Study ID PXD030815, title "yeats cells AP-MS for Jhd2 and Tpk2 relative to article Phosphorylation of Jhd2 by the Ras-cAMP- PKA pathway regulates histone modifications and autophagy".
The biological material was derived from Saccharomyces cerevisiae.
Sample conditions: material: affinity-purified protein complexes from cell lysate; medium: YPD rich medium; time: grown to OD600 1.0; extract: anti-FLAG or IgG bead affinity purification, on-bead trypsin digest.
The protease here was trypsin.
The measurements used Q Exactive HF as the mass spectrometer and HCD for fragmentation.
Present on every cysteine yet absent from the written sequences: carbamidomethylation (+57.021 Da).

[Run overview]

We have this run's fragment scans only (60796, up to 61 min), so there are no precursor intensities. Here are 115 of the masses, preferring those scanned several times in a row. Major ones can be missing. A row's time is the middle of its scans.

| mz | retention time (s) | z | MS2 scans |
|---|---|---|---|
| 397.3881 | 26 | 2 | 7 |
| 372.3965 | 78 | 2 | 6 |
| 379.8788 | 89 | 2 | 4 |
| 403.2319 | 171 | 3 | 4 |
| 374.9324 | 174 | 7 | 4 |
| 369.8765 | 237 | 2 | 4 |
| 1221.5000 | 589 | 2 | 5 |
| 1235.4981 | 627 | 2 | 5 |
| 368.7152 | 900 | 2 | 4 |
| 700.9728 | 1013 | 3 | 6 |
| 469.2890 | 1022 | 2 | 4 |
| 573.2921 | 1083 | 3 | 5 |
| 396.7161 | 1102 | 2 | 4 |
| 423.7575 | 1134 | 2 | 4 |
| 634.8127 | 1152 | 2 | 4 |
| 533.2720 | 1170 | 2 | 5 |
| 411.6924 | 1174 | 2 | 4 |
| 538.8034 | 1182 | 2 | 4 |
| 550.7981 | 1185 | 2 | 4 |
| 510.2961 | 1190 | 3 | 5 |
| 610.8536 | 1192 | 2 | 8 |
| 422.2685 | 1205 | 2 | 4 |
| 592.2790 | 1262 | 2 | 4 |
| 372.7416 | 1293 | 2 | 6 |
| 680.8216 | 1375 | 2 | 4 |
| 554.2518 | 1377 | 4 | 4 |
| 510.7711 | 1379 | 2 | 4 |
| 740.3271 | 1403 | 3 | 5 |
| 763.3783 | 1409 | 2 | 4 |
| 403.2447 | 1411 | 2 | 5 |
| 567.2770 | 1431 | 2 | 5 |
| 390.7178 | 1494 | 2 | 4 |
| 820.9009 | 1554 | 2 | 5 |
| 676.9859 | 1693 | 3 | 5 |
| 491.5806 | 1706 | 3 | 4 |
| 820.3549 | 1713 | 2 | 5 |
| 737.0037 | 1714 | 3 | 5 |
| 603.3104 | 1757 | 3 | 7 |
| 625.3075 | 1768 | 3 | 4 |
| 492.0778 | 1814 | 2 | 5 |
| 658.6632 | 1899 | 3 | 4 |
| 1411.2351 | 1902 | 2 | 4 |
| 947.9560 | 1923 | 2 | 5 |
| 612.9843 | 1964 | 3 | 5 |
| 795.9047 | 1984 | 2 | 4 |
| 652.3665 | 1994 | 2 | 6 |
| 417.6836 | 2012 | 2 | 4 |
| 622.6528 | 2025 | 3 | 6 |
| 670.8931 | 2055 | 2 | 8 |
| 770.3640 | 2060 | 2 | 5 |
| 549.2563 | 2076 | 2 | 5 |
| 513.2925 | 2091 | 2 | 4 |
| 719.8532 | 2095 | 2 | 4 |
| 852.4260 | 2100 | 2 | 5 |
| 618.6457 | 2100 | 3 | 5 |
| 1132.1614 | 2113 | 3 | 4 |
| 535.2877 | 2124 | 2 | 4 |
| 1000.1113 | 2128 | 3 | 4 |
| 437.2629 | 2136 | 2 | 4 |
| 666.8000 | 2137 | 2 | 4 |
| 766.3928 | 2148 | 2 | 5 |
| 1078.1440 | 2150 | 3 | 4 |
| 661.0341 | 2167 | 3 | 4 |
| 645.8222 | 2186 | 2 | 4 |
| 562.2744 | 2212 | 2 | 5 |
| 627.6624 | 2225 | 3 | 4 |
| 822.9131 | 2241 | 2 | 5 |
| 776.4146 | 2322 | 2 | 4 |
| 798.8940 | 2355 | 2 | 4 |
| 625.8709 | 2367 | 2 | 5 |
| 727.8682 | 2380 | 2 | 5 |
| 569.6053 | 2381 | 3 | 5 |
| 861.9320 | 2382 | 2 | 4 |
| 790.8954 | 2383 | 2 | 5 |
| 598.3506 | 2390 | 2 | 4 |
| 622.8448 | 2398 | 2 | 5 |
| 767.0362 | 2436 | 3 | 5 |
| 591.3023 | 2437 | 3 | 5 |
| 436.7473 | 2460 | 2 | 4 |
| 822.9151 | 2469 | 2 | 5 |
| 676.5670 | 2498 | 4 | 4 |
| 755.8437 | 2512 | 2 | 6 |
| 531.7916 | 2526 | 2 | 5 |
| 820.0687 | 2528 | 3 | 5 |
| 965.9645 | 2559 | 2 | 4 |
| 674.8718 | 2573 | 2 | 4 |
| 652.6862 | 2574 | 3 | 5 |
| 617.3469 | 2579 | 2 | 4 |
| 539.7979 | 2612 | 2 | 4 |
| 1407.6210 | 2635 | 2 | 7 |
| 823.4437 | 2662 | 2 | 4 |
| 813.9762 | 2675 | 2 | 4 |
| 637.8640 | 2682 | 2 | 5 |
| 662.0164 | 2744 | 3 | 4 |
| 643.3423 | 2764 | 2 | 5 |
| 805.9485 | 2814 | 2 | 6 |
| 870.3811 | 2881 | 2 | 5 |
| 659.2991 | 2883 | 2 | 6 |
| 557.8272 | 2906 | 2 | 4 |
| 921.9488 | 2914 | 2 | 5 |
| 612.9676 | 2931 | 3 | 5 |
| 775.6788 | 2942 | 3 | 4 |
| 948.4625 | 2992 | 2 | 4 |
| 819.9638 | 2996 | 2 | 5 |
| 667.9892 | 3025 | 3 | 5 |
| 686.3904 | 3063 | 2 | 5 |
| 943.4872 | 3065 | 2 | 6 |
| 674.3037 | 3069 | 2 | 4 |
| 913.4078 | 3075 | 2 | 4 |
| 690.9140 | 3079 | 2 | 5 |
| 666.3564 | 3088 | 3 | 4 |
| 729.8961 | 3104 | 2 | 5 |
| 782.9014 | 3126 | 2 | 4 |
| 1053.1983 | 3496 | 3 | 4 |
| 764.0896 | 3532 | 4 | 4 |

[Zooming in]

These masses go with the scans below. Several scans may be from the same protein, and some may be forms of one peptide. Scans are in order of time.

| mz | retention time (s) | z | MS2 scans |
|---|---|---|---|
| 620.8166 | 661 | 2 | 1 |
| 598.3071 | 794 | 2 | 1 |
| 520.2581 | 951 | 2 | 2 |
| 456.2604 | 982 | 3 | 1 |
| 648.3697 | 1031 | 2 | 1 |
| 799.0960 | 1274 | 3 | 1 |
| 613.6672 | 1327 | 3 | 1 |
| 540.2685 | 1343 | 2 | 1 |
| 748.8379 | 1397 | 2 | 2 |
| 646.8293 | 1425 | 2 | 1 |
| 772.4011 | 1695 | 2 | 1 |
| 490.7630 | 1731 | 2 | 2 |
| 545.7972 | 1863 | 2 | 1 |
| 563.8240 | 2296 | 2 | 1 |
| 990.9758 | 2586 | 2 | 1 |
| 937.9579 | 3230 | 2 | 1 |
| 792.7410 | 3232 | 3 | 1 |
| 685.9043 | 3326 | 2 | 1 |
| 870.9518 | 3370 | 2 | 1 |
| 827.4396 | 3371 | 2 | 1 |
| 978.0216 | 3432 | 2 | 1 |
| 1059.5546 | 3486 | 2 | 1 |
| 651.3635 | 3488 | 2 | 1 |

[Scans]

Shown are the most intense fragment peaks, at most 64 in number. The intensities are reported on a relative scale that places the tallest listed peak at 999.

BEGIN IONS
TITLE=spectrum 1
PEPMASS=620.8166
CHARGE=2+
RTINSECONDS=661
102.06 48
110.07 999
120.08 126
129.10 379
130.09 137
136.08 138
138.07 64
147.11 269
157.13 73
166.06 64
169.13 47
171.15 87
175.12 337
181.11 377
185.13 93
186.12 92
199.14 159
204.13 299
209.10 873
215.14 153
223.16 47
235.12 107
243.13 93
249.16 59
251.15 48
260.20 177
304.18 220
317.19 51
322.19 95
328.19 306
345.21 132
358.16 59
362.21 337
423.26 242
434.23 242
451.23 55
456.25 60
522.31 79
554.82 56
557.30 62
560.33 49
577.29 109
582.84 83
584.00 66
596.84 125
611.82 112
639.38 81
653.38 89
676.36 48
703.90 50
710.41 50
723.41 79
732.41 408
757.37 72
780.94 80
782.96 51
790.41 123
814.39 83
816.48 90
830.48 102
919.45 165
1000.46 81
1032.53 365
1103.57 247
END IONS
Assignment: HALENVTSVDR
Certainty: 99%
Protein: m7GpppN-mRNA hydrolase (DCP2, P53550)
Fragment matches: 175.12 -> y1, 577.29 -> y5, 676.36 -> y6, 790.41 -> y7, 919.45 -> y8, 1032.53 -> y9, 1103.57 -> y10, 209.10 -> b2, 322.19 -> b3, 451.23 -> b4, 304.18 -> b3-H2O, 181.11 -> a2, 611.82 -> parent-H2O^2+, 157.13 -> int AL-CO, 185.13 -> int AL, 456.25 -> int LENV, 102.06 -> imm. E, 110.07 -> imm. H
Probable second peptide in the scan: LEDAGPAEDPTK (2+, m/z 621.79): 147.11 -> y1, 243.13 -> b2, 345.21 -> y3, 358.16 -> b3, 757.37 -> y7, 814.39 -> y8, 1000.46 -> y10

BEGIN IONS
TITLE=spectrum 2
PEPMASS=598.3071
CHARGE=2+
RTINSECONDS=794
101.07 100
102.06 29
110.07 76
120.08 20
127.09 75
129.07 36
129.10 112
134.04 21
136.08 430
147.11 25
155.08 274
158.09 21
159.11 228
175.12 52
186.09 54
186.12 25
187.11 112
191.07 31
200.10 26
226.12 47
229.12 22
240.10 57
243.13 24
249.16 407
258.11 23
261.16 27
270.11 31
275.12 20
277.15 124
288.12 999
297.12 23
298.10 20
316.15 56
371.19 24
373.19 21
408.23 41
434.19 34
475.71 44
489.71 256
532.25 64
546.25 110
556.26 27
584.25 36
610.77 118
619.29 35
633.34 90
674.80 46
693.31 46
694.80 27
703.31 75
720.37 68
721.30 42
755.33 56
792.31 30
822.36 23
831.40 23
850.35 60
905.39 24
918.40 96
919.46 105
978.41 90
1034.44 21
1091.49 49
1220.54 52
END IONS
Assignment: YLAQSPQFNK
Certainty: 80%
Close rivals: something unlisted 20%
Protein: Aspartate--tRNA ligase, cytoplasmic (DPS1, P04802), if the peptide is right
Fragment matches: 147.11 -> y1, 261.16 -> y2, 408.23 -> y3, 633.34 -> y5, 720.37 -> y6, 919.46 -> y8, 277.15 -> b2, 129.10 -> y1-H2O, 831.40 -> y7-NH3, 546.25 -> b5-NH3, 249.16 -> a2, 373.19 -> int PQF, 101.07 -> imm. Q, 120.08 -> imm. F, 136.08 -> imm. Y

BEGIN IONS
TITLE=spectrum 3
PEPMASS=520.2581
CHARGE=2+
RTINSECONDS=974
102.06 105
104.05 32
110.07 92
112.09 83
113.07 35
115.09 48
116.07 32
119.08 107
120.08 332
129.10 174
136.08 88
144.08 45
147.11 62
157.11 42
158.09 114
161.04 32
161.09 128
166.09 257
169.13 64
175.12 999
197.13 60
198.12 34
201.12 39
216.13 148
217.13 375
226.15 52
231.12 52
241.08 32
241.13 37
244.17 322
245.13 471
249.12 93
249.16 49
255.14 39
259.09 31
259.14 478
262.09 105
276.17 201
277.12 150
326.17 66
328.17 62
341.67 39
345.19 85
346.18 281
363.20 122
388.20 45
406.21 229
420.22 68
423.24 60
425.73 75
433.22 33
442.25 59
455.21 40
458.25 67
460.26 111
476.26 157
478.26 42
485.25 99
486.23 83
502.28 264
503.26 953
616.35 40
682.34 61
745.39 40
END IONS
Assignment: KQYPVEEF
Certainty: 65%
Close rivals: something unlisted 35%
Protein: Aspartate--tRNA ligase, cytoplasmic (DPS1, P04802), if the peptide is right
Fragment matches: 166.09 -> y1, 420.22 -> b3, 259.14 -> b4^2+, 616.35 -> b5, 745.39 -> b6, 277.12 -> y2-H2O, 102.06 -> imm. E, 120.08 -> imm. F, 136.08 -> imm. Y

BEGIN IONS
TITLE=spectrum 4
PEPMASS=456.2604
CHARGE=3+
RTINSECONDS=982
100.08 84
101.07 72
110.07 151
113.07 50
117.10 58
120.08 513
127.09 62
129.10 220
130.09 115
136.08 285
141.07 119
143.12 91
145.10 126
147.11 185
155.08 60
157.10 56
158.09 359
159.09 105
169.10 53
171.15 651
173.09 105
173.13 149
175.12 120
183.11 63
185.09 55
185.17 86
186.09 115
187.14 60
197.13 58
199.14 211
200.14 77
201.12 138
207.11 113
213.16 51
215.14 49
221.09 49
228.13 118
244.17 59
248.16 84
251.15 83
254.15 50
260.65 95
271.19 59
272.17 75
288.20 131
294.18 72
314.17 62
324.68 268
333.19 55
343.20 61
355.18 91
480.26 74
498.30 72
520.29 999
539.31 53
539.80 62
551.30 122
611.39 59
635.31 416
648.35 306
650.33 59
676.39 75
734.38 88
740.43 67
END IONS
Assignment: ATVQNLEIHITK
Certainty: 95%
Protein: Aspartate--tRNA ligase, cytoplasmic (DPS1, P04802)
Fragment matches: 147.11 -> y1, 248.16 -> y2, 498.30 -> y4, 611.39 -> y5, 740.43 -> y6, 173.09 -> b2, 129.10 -> y1-H2O, 130.09 -> y1-NH3, 539.31 -> y9-H2O^2+, 539.80 -> y9-NH3^2+, 155.08 -> b2-H2O, 254.15 -> b3-H2O, 145.10 -> a2, 244.17 -> a3, 101.07 -> imm. Q, 110.07 -> imm. H

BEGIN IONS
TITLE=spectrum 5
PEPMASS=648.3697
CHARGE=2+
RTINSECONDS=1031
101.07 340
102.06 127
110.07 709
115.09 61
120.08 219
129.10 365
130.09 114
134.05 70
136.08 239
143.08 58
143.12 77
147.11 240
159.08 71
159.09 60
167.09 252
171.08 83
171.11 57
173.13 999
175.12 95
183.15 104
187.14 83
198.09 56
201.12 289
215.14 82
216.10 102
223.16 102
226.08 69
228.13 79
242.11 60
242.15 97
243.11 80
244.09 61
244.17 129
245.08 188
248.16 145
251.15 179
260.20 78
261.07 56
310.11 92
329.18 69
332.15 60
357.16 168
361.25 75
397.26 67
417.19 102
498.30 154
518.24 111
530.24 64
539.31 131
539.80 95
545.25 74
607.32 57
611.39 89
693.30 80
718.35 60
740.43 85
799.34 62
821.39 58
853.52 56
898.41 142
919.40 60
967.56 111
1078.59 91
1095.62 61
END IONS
Against scan 4, the neutral mass is about 71.03 Da lighter. Recurring here: scan 4's y1, y2, y4, y5 and y6.
Assignment: TVQNLEIHITK
Certainty: 99%
Protein: Aspartate--tRNA ligase, cytoplasmic (DPS1, P04802)
Fragment matches: 147.11 -> y1, 248.16 -> y2, 361.25 -> y3, 498.30 -> y4, 611.39 -> y5, 740.43 -> y6, 853.52 -> y7, 967.56 -> y8, 1095.62 -> y9, 201.12 -> b2, 329.18 -> b3, 129.10 -> y1-H2O, 130.09 -> y1-NH3, 1078.59 -> y9-NH3, 539.31 -> y9-H2O^2+, 539.80 -> y9-NH3^2+, 173.13 -> a2, 187.14 -> int IT-CO, 215.14 -> int IT, 223.16 -> int IH-CO, 228.13 -> int VQ, 243.11 -> int QN, 251.15 -> int IH, 101.07 -> imm. Q, 102.06 -> imm. E, 110.07 -> imm. H

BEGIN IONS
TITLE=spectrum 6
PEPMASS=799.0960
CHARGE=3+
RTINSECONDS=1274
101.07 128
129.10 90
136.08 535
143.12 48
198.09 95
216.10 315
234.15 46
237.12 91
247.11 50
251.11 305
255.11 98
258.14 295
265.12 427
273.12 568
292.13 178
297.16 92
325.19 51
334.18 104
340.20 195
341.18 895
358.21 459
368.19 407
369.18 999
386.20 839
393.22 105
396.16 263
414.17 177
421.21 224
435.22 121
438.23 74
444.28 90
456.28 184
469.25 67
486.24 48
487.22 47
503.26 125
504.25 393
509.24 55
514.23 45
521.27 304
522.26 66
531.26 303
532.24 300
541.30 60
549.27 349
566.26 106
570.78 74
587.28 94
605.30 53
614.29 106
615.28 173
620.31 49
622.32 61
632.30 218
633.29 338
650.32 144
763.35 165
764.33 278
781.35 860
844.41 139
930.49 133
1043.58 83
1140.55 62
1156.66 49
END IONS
Assignment: KAVEESAEPAQVILGEDGKPLSK
Certainty: 90%
Protein: Aspartate--tRNA ligase, cytoplasmic (DPS1, P04802)
Fragment matches: 234.15 -> y2, 444.28 -> y4, 930.49 -> y9, 1043.58 -> y10, 1156.66 -> y11, 844.41 -> b8, 1140.55 -> b11, 570.78 -> b11^2+, 620.31 -> b12^2+, 129.10 -> y1-H2O, 101.07 -> imm. Q

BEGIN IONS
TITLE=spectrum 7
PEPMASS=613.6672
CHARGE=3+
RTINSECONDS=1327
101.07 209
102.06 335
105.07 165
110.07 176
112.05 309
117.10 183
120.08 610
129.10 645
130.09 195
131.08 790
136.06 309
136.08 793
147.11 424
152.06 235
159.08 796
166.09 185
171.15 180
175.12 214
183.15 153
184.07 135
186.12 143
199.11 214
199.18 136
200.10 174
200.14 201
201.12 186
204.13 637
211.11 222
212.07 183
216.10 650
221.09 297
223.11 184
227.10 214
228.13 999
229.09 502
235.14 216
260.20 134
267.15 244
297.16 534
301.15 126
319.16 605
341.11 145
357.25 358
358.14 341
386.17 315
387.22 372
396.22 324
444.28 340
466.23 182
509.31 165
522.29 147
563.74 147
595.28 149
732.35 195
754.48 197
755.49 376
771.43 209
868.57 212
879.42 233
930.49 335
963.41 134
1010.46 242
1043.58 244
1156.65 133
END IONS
Compared with scan 6, this peptide measures about 556.29 Da lighter. Recurring here: that scan's y4, y9, y10 and y11.
Assignment: SAEPAQVILGEDGKPLSK
Certainty: 90%
Protein: Aspartate--tRNA ligase, cytoplasmic (DPS1, P04802)
Fragment matches: 147.11 -> y1, 444.28 -> y4, 930.49 -> y9, 1043.58 -> y10, 522.29 -> y10^2+, 1156.65 -> y11, 159.08 -> b2, 129.10 -> y1-H2O, 130.09 -> y1-NH3, 131.08 -> a2, 101.07 -> imm. Q, 102.06 -> imm. E

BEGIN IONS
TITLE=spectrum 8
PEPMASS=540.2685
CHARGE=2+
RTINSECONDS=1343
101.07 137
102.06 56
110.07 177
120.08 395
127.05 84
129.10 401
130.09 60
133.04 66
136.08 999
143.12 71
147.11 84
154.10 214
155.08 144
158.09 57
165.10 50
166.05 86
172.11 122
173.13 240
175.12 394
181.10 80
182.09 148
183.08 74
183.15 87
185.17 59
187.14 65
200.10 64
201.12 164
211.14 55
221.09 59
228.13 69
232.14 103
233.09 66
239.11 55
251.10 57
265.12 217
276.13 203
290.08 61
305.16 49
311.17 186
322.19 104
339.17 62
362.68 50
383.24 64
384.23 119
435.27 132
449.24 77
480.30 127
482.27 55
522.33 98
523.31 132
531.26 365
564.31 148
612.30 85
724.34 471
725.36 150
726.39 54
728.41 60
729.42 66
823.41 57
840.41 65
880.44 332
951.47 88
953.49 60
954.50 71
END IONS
Assignment: QAGVCELFR
Certainty: 99%
Protein: Aspartate--tRNA ligase, cytoplasmic (DPS1, P04802)
Fragment matches: 175.12 -> y1, 322.19 -> y2, 435.27 -> y3, 564.31 -> y4, 724.34 -> y5, 362.68 -> y5^2+, 823.41 -> y6, 880.44 -> y7, 951.47 -> y8, 200.10 -> b2, 158.09 -> y1-NH3, 305.16 -> y2-NH3, 182.09 -> b2-H2O, 183.08 -> b2-NH3, 239.11 -> b3-H2O, 339.17 -> b4-NH3, 101.07 -> a1, 172.11 -> a2, 531.26 -> parent-H2O^2+, 228.13 -> int AGV, 102.06 -> imm. E, 120.08 -> imm. F, 133.04 -> imm. C(cam)

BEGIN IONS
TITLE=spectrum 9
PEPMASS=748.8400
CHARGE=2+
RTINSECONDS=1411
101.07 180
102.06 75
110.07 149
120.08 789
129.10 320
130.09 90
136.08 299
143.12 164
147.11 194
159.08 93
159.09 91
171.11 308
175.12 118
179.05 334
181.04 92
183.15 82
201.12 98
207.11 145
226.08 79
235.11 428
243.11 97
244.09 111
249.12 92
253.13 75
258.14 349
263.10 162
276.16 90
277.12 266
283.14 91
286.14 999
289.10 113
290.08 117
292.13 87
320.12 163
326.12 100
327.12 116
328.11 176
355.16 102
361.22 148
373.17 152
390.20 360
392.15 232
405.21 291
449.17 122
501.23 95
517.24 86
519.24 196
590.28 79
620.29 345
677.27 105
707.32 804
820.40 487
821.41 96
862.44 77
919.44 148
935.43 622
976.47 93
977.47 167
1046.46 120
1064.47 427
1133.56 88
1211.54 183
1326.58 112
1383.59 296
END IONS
Assignment: IGDFEDLSTENEK
Certainty: 99%
Protein: Aspartate--tRNA ligase, cytoplasmic (DPS1, P04802)
Fragment matches: 147.11 -> y1, 276.16 -> y2, 390.20 -> y3, 519.24 -> y4, 620.29 -> y5, 707.32 -> y6, 820.40 -> y7, 935.43 -> y8, 1064.47 -> y9, 1211.54 -> y10, 1326.58 -> y11, 1383.59 -> y12, 171.11 -> b2, 286.14 -> b3, 677.27 -> b6, 129.10 -> y1-H2O, 130.09 -> y1-NH3, 373.17 -> y3-NH3, 501.23 -> y4-H2O, 1046.46 -> y9-H2O, 143.12 -> a2, 258.14 -> a3, 201.12 -> int LS, 226.08 -> int EN-H2O, 235.11 -> int DF-CO, 244.09 -> int EN, 249.12 -> int FE-CO, 263.10 -> int DF, 277.12 -> int FE, 320.12 -> int GDF, 392.15 -> int DFE, 449.17 -> int GDFE, 102.06 -> imm. E, 120.08 -> imm. F

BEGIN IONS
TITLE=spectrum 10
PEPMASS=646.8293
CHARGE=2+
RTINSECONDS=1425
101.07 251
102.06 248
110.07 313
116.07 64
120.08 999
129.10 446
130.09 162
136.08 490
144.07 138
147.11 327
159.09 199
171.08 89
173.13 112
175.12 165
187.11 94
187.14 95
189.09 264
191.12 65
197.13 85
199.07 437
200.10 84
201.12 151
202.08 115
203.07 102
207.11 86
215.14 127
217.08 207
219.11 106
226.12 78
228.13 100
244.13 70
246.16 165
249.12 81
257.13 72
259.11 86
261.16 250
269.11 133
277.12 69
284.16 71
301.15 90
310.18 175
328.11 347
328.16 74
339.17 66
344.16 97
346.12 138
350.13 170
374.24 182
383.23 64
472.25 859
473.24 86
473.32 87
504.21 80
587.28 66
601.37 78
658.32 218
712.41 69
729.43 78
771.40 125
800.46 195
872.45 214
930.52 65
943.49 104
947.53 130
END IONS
Assignment: DTEFAQQVLNK
Certainty: 99%
Protein: Superkiller protein 3 (SKI3, P17883)
Fragment matches: 147.11 -> y1, 261.16 -> y2, 374.24 -> y3, 601.37 -> y5, 729.43 -> y6, 800.46 -> y7, 947.53 -> y8, 217.08 -> b2, 346.12 -> b3, 129.10 -> y1-H2O, 130.09 -> y1-NH3, 244.13 -> y2-NH3, 712.41 -> y6-NH3, 199.07 -> b2-H2O, 328.11 -> b3-H2O, 189.09 -> a2, 328.16 -> int AQQ, 101.07 -> imm. Q, 102.06 -> imm. E, 120.08 -> imm. F

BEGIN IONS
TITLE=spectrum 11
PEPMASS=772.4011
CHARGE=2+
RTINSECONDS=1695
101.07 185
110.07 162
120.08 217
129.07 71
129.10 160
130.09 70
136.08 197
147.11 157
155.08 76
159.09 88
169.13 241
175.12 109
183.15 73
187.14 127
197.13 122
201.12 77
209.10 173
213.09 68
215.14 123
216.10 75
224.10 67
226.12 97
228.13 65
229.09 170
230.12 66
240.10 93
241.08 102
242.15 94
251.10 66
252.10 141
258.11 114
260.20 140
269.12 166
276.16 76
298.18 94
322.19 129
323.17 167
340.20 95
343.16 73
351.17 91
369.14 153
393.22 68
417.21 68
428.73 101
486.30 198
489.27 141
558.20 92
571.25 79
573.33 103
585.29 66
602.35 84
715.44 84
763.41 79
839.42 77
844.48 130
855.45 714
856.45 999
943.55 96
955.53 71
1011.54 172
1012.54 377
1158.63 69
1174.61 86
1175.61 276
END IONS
Assignment: QEQSQVELINDIK
Certainty: 99%
Protein: Superkiller protein 3 (SKI3, P17883)
Fragment matches: 147.11 -> y1, 260.20 -> y2, 489.27 -> y4, 602.35 -> y5, 715.44 -> y6, 844.48 -> y7, 943.55 -> y8, 1158.63 -> y10, 258.11 -> b2, 129.10 -> y1-H2O, 130.09 -> y1-NH3, 240.10 -> b2-H2O, 241.08 -> b2-NH3, 369.14 -> b3-NH3, 101.07 -> a1, 230.12 -> a2

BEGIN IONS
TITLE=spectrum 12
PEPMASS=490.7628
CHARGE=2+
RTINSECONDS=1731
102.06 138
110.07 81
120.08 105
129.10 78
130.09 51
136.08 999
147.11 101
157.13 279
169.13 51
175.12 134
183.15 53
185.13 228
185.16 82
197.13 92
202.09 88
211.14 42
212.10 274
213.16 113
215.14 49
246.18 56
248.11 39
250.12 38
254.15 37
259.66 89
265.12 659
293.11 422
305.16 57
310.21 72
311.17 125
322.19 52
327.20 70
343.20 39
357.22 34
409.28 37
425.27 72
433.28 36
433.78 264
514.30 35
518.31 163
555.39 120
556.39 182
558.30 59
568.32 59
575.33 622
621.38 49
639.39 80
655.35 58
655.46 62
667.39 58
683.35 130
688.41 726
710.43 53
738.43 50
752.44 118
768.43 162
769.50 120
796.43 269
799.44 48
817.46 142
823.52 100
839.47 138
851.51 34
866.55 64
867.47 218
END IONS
Assignment: YEIGPVFR
Certainty: 99%
Protein: Aspartate--tRNA ligase, cytoplasmic (DPS1, P04802)
Fragment matches: 175.12 -> y1, 322.19 -> y2, 518.31 -> y4, 259.66 -> y4^2+, 575.33 -> y5, 688.41 -> y6, 817.46 -> y7, 293.11 -> b2, 305.16 -> y2-NH3, 558.30 -> y5-NH3, 799.44 -> y7-H2O, 265.12 -> a2, 169.13 -> int PV-CO, 197.13 -> int PV, 254.15 -> int GPV, 102.06 -> imm. E, 120.08 -> imm. F, 136.08 -> imm. Y

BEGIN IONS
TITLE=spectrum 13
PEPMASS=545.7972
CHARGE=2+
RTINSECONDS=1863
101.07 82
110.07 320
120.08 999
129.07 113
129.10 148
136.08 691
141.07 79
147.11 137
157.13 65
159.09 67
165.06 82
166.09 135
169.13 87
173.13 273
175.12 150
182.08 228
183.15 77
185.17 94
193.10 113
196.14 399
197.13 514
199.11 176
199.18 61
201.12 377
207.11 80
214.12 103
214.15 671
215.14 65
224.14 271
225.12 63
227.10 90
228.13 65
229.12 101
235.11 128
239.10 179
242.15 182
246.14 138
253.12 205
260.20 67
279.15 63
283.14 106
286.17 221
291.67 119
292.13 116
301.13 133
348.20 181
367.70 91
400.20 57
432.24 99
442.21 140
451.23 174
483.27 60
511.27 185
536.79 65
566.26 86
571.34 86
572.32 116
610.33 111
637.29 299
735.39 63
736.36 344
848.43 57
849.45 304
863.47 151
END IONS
Assignment: QLIVADFER
Certainty: 99%
Protein: Aspartate--tRNA ligase, cytoplasmic (DPS1, P04802)
Fragment matches: 175.12 -> y1, 451.23 -> y3, 566.26 -> y4, 637.29 -> y5, 736.36 -> y6, 849.45 -> y7, 242.15 -> b2, 224.14 -> b2-H2O, 225.12 -> b2-NH3, 101.07 -> a1, 214.15 -> a2, 536.79 -> parent-H2O^2+, 120.08 -> imm. F

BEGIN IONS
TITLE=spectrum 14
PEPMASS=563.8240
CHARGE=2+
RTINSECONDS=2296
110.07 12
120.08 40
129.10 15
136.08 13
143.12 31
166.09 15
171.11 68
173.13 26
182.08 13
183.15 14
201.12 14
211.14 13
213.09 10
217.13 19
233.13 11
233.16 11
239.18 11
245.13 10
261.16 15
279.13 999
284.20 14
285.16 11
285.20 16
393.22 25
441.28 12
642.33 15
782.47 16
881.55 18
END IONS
Assignment: unknown

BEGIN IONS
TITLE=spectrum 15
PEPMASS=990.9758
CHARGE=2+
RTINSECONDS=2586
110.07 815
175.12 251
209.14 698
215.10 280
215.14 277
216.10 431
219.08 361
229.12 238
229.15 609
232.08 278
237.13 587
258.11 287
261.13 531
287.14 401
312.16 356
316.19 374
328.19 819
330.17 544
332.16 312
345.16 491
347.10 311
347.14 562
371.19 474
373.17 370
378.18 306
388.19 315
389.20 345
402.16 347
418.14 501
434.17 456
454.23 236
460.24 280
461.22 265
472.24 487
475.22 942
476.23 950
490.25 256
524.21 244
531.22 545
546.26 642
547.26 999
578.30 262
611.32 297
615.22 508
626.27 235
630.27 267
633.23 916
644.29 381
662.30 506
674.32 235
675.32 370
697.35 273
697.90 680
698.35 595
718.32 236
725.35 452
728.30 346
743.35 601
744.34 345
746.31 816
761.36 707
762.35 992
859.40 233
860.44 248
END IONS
Assignment: IDTLLDSTTDDNVSIACK
Certainty: 60%
Close rivals: something unlisted 40%
Protein: Superkiller protein 3 (SKI3, P17883), if the peptide is right
Fragment matches: 378.18 -> y3, 578.30 -> y5, 229.12 -> b2, 330.17 -> b3, 312.16 -> b3-H2O

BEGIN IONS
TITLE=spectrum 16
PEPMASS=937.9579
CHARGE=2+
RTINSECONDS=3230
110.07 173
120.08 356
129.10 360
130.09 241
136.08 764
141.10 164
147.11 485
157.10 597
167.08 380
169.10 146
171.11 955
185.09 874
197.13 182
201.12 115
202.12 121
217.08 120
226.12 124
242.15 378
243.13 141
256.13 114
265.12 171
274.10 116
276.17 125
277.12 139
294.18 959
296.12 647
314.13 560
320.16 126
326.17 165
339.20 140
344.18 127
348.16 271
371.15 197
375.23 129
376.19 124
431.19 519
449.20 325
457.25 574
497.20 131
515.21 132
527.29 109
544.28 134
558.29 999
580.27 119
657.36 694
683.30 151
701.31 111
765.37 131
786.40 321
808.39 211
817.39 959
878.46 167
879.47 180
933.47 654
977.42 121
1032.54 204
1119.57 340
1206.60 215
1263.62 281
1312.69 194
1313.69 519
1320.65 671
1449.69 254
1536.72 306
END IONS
Assignment: LGAPSEGGSSVFEVTYFK
Certainty: 99%
Protein: Aspartate--tRNA ligase, cytoplasmic (DPS1, P04802)
Fragment matches: 147.11 -> y1, 294.18 -> y2, 457.25 -> y3, 558.29 -> y4, 657.36 -> y5, 786.40 -> y6, 933.47 -> y7, 1032.54 -> y8, 1119.57 -> y9, 1206.60 -> y10, 1263.62 -> y11, 1320.65 -> y12, 1449.69 -> y13, 1536.72 -> y14, 817.39 -> y15^2+, 171.11 -> b2, 242.15 -> b3, 339.20 -> b4, 129.10 -> y1-H2O, 130.09 -> y1-NH3, 276.17 -> y2-H2O, 808.39 -> y15-H2O^2+, 141.10 -> int AP-CO, 157.10 -> int PS-CO, 167.08 -> int PS-H2O, 169.10 -> int AP, 185.09 -> int PS, 201.12 -> int VT, 217.08 -> int SE, 226.12 -> int GAP, 256.13 -> int APS, 265.12 -> int TY, 274.10 -> int SEG, 277.12 -> int FE, 296.12 -> int PSE-H2O, 314.13 -> int PSE, 371.15 -> int PSEG, 376.19 -> int VFE, 515.21 -> int PSEGGS, 120.08 -> imm. F, 136.08 -> imm. Y

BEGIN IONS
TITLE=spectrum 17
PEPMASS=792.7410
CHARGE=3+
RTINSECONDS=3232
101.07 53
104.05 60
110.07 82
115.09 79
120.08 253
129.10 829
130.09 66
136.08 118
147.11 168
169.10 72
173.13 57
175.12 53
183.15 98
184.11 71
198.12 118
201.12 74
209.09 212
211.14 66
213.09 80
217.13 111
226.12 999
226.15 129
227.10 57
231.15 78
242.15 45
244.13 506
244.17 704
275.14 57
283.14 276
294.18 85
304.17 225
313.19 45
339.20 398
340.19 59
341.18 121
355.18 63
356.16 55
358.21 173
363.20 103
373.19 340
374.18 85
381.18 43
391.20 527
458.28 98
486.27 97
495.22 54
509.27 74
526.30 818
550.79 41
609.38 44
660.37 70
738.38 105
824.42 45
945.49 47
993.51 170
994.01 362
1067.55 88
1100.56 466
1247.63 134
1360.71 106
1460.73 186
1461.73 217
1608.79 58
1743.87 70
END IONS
Assignment: DKFPLEIRPFYTMPDPANPK
Certainty: 90%
Protein: Aspartate--tRNA ligase, cytoplasmic (DPS1, P04802)
Fragment matches: 147.11 -> y1, 244.17 -> y2, 358.21 -> y3, 526.30 -> y5, 738.38 -> y7, 993.51 -> y17^2+, 244.13 -> b2, 391.20 -> b3, 129.10 -> y1-H2O, 130.09 -> y1-NH3, 226.15 -> y2-H2O, 341.18 -> y3-NH3, 509.27 -> y5-NH3, 226.12 -> b2-H2O, 227.10 -> b2-NH3, 373.19 -> b3-H2O, 363.20 -> a3, 169.10 -> int PA, 183.15 -> int PL-CO, 211.14 -> int PL, 213.09 -> int PD, 283.14 -> int PAN, 340.19 -> int PLE, 381.18 -> int PDPA, 495.22 -> int PDPAN, 609.38 -> int PLEIR, 104.05 -> imm. M, 120.08 -> imm. F, 136.08 -> imm. Y, 994.01 -> y17^2+ M+1

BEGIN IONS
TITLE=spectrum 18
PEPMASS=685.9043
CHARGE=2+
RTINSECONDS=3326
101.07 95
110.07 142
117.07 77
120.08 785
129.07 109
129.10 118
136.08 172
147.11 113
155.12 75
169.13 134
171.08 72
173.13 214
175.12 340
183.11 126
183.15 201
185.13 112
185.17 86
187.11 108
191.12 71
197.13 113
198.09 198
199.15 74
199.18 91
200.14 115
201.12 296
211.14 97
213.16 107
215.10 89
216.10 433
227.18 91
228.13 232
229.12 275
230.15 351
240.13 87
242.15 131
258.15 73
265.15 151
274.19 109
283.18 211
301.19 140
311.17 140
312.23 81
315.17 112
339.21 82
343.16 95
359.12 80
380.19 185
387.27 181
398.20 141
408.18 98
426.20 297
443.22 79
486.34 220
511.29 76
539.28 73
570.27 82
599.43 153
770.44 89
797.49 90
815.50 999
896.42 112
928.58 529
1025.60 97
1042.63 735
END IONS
Assignment: AGSLNLESIVLVR
Certainty: 99%
Protein: Aspartate--tRNA ligase, cytoplasmic (DPS1, P04802)
Fragment matches: 175.12 -> y1, 274.19 -> y2, 387.27 -> y3, 486.34 -> y4, 599.43 -> y5, 815.50 -> y7, 928.58 -> y8, 1042.63 -> y9, 129.07 -> b2, 216.10 -> b3, 443.22 -> b5, 797.49 -> y7-H2O, 1025.60 -> y9-NH3, 198.09 -> b3-H2O, 311.17 -> b4-H2O, 426.20 -> b5-NH3, 539.28 -> b6-NH3, 101.07 -> a2, 173.13 -> int SL-CO, 183.11 -> int SL-H2O, 185.17 -> int IV-CO, 200.14 -> int LN-CO, 201.12 -> int SL, 213.16 -> int IV, 228.13 -> int LN, 240.13 -> int GSL-H2O, 258.15 -> int GSL, 312.23 -> int VLV, 315.17 -> int SLN

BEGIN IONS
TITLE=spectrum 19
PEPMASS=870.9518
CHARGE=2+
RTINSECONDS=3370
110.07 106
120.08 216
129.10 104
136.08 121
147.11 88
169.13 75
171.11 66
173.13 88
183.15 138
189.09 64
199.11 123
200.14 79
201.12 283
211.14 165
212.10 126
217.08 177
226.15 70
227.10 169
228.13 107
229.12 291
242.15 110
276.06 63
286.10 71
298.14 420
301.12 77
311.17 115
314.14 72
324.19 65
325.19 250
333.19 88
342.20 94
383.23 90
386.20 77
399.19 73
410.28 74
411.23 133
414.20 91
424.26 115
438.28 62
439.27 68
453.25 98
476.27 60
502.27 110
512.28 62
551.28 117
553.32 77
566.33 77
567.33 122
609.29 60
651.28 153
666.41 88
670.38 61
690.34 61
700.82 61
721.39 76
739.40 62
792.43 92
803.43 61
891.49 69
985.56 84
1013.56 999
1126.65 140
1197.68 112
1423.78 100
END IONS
Assignment: SETPEALPILLEDASR
Certainty: 99%
Protein: Aspartate--tRNA ligase, cytoplasmic (DPS1, P04802)
Fragment matches: 333.19 -> y3, 690.34 -> y6, 803.43 -> y7, 1013.56 -> y9, 1126.65 -> y10, 1197.68 -> y11, 1423.78 -> y13, 217.08 -> b2, 189.09 -> a2, 298.14 -> int PEA, 399.19 -> int TPEA, 411.23 -> int PEAL

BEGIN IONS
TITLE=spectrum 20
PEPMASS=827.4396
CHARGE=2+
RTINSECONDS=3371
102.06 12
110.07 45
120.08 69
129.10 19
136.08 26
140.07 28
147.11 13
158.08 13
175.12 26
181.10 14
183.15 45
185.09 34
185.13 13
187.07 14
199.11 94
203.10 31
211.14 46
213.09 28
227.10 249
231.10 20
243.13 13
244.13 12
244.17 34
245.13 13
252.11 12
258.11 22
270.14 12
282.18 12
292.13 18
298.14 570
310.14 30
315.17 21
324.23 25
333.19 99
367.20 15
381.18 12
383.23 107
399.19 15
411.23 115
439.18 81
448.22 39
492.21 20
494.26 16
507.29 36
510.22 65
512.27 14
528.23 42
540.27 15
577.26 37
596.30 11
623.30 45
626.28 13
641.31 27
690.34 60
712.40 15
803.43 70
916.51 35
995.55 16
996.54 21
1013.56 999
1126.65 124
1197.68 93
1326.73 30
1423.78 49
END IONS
Against scan 19, the neutral mass is about 87.02 Da lighter. Recurring here: scan 19's y3, y6, y7, y9, y10, y11 and y13.
Assignment: ETPEALPILLEDASR
Certainty: 99%
Protein: Aspartate--tRNA ligase, cytoplasmic (DPS1, P04802)
Fragment matches: 175.12 -> y1, 333.19 -> y3, 448.22 -> y4, 577.26 -> y5, 690.34 -> y6, 803.43 -> y7, 916.51 -> y8, 1013.56 -> y9, 507.29 -> y9^2+, 1126.65 -> y10, 1197.68 -> y11, 1326.73 -> y12, 1423.78 -> y13, 712.40 -> y13^2+, 231.10 -> b2, 528.23 -> b5, 641.31 -> b6, 995.55 -> y9-H2O, 996.54 -> y9-NH3, 213.09 -> b2-H2O, 310.14 -> b3-H2O, 439.18 -> b4-H2O, 510.22 -> b5-H2O, 623.30 -> b6-H2O, 102.06 -> a1, 203.10 -> a2, 181.10 -> int TP-H2O, 183.15 -> int LP-CO, 185.13 -> int AL, 187.07 -> int DA, 199.11 -> int TP, 211.14 -> int LP, 227.10 -> int PE, 243.13 -> int LE, 282.18 -> int ALP, 298.14 -> int PEA, 324.23 -> int LPI, 399.19 -> int TPEA, 411.23 -> int PEAL

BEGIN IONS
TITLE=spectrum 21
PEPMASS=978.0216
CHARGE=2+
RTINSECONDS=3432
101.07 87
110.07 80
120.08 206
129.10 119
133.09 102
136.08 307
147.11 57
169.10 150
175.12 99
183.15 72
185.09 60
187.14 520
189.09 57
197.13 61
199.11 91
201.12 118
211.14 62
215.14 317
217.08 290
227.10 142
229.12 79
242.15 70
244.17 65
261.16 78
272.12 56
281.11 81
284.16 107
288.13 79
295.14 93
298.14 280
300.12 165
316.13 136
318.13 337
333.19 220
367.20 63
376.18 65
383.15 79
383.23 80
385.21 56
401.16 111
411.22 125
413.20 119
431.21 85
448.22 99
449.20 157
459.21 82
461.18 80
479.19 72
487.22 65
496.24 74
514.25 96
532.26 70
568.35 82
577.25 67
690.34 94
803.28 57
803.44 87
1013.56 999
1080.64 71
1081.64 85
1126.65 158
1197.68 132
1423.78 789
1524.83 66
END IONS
Relative to scan 19, the neutral mass is about 214.14 Da heavier. Shared peaks include that scan's y3, y6, y9, y10, y11 and y13. Moved by the same mass: that scan's b2 to 431.21 (b4 here).
Assignment: TISETPEALPILLEDASR
Certainty: 99%
Protein: Aspartate--tRNA ligase, cytoplasmic (DPS1, P04802)
Fragment matches: 175.12 -> y1, 333.19 -> y3, 448.22 -> y4, 577.25 -> y5, 690.34 -> y6, 1013.56 -> y9, 1126.65 -> y10, 1197.68 -> y11, 1423.78 -> y13, 1524.83 -> y14, 215.14 -> b2, 431.21 -> b4, 532.26 -> b5, 197.13 -> b2-H2O, 284.16 -> b3-H2O, 413.20 -> b4-H2O, 514.25 -> b5-H2O, 187.14 -> a2, 183.15 -> int LP-CO, 189.09 -> int SE-CO, 199.11 -> int TP, 201.12 -> int IS, 211.14 -> int LP, 217.08 -> int SE, 227.10 -> int PE, 300.12 -> int SET-H2O, 318.13 -> int SET, 411.22 -> int PEAL

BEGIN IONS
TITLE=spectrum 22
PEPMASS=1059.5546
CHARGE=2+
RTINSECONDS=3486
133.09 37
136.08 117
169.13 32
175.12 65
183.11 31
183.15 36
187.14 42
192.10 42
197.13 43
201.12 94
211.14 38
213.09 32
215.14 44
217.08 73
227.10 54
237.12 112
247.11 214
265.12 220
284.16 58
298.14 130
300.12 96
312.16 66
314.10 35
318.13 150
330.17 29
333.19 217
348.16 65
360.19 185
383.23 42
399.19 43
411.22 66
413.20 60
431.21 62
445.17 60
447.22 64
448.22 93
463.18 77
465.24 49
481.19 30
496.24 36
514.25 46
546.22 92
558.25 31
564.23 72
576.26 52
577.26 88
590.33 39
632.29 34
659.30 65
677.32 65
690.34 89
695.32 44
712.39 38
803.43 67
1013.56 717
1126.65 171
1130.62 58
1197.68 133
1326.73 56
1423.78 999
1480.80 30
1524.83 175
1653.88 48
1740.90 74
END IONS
Relative to scan 21, this peptide measures about 163.07 Da heavier. Shared peaks include that scan's y4, y5, y6, y9, y10, y11, y13 and y14. Moved by the same mass: that scan's b5 to 695.32 (b6 here).
Assignment: YTISETPEALPILLEDASR
Certainty: 99%
Protein: Aspartate--tRNA ligase, cytoplasmic (DPS1, P04802)
Fragment matches: 175.12 -> y1, 333.19 -> y3, 448.22 -> y4, 577.26 -> y5, 690.34 -> y6, 803.43 -> y7, 1013.56 -> y9, 1126.65 -> y10, 1197.68 -> y11, 1326.73 -> y12, 1423.78 -> y13, 712.39 -> y13^2+, 1524.83 -> y14, 1653.88 -> y15, 1740.90 -> y16, 265.12 -> b2, 465.24 -> b4, 695.32 -> b6, 247.11 -> b2-H2O, 360.19 -> b3-H2O, 447.22 -> b4-H2O, 576.26 -> b5-H2O, 677.32 -> b6-H2O, 237.12 -> a2, 183.11 -> int IS-H2O, 183.15 -> int LP-CO, 187.14 -> int TI-CO, 197.13 -> int TI-H2O, 201.12 -> int IS, 211.14 -> int LP, 215.14 -> int TI, 217.08 -> int SE, 227.10 -> int PE, 298.14 -> int PEA, 300.12 -> int SET-H2O, 312.16 -> int ISE-H2O, 318.13 -> int SET, 330.17 -> int ISE, 399.19 -> int TPEA, 411.22 -> int PEAL, 431.21 -> int TISE, 136.08 -> imm. Y

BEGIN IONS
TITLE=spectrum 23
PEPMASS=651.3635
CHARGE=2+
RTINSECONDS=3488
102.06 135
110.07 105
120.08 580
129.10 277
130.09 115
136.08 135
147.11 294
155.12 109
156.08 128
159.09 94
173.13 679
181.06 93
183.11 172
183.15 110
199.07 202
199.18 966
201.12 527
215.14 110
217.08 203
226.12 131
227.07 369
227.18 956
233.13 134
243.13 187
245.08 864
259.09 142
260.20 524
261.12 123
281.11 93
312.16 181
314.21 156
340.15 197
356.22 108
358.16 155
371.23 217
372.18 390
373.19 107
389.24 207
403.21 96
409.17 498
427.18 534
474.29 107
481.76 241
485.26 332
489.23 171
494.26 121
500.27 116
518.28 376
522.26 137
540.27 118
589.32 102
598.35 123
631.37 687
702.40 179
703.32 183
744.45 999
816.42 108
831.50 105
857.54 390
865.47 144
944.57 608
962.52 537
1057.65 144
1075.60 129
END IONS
Assignment: EDLSIILEELK
Certainty: 99%
Protein: Superkiller protein 3 (SKI3, P17883)
Fragment matches: 147.11 -> y1, 260.20 -> y2, 389.24 -> y3, 518.28 -> y4, 631.37 -> y5, 744.45 -> y6, 857.54 -> y7, 944.57 -> y8, 1057.65 -> y9, 245.08 -> b2, 358.16 -> b3, 129.10 -> y1-H2O, 130.09 -> y1-NH3, 371.23 -> y3-H2O, 500.27 -> y4-H2O, 227.07 -> b2-H2O, 340.15 -> b3-H2O, 427.18 -> b4-H2O, 540.27 -> b5-H2O, 102.06 -> a1, 217.08 -> a2, 173.13 -> int LS-CO, 183.11 -> int LS-H2O, 199.18 -> int II-CO, 201.12 -> int LS, 215.14 -> int LE-CO, 227.18 -> int II, 243.13 -> int LE, 259.09 -> int EE, 314.21 -> int LSI, 356.22 -> int ILE, 372.18 -> int LEE, 485.26 -> int ILEE

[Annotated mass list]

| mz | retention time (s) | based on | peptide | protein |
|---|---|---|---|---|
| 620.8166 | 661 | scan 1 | HALENVTSVDR | DCP2 |
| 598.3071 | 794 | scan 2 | YLAQSPQFNK (uncertain) | DPS1, if the peptide is right |
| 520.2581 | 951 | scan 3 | KQYPVEEF (uncertain) | DPS1, if the peptide is right |
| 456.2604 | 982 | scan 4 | ATVQNLEIHITK | DPS1 |
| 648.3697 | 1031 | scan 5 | TVQNLEIHITK | DPS1 |
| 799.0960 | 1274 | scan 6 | KAVEESAEPAQVILGEDGKPLSK | DPS1 |
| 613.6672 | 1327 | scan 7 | SAEPAQVILGEDGKPLSK | DPS1 |
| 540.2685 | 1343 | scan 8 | QAGVCELFR | DPS1 |
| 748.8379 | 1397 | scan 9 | IGDFEDLSTENEK | DPS1 |
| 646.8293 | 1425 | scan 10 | DTEFAQQVLNK | SKI3 |
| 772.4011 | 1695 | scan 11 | QEQSQVELINDIK | SKI3 |
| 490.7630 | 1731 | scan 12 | YEIGPVFR | DPS1 |
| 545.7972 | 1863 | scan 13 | QLIVADFER | DPS1 |
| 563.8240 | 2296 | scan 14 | unknown | - |
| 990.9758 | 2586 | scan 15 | IDTLLDSTTDDNVSIACK (uncertain) | SKI3, if the peptide is right |
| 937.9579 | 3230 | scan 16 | LGAPSEGGSSVFEVTYFK | DPS1 |
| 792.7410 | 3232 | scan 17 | DKFPLEIRPFYTMPDPANPK | DPS1 |
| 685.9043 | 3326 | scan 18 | AGSLNLESIVLVR | DPS1 |
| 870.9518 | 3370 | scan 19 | SETPEALPILLEDASR | DPS1 |
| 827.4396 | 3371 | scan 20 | ETPEALPILLEDASR | DPS1 |
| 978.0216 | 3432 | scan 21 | TISETPEALPILLEDASR | DPS1 |
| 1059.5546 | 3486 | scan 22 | YTISETPEALPILLEDASR | DPS1 |
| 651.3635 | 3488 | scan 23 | EDLSIILEELK | SKI3 |

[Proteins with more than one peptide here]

- Scans 4, 5, 6, 7, 8, 9, 12, 13, 16, 17, 18, 19, 20, 21 and 22: 15 peptides of Aspartate--tRNA ligase, cytoplasmic (DPS1, P04802). These scans cover residues 9-31, 157-169, 182-193, 195-213, 251-259, 276-293, 308-316, 318-325, 416-428 and 446-465 of its 557 residues. Scans 2 and 3 may belong here too.
- Scans 10, 11 and 23: 3 peptides of Superkiller protein 3 (SKI3, P17883). These scans cover residues 120-132, 1034-1044 and 1314-1324 of its 1432 residues. Scan 15 may belong here too.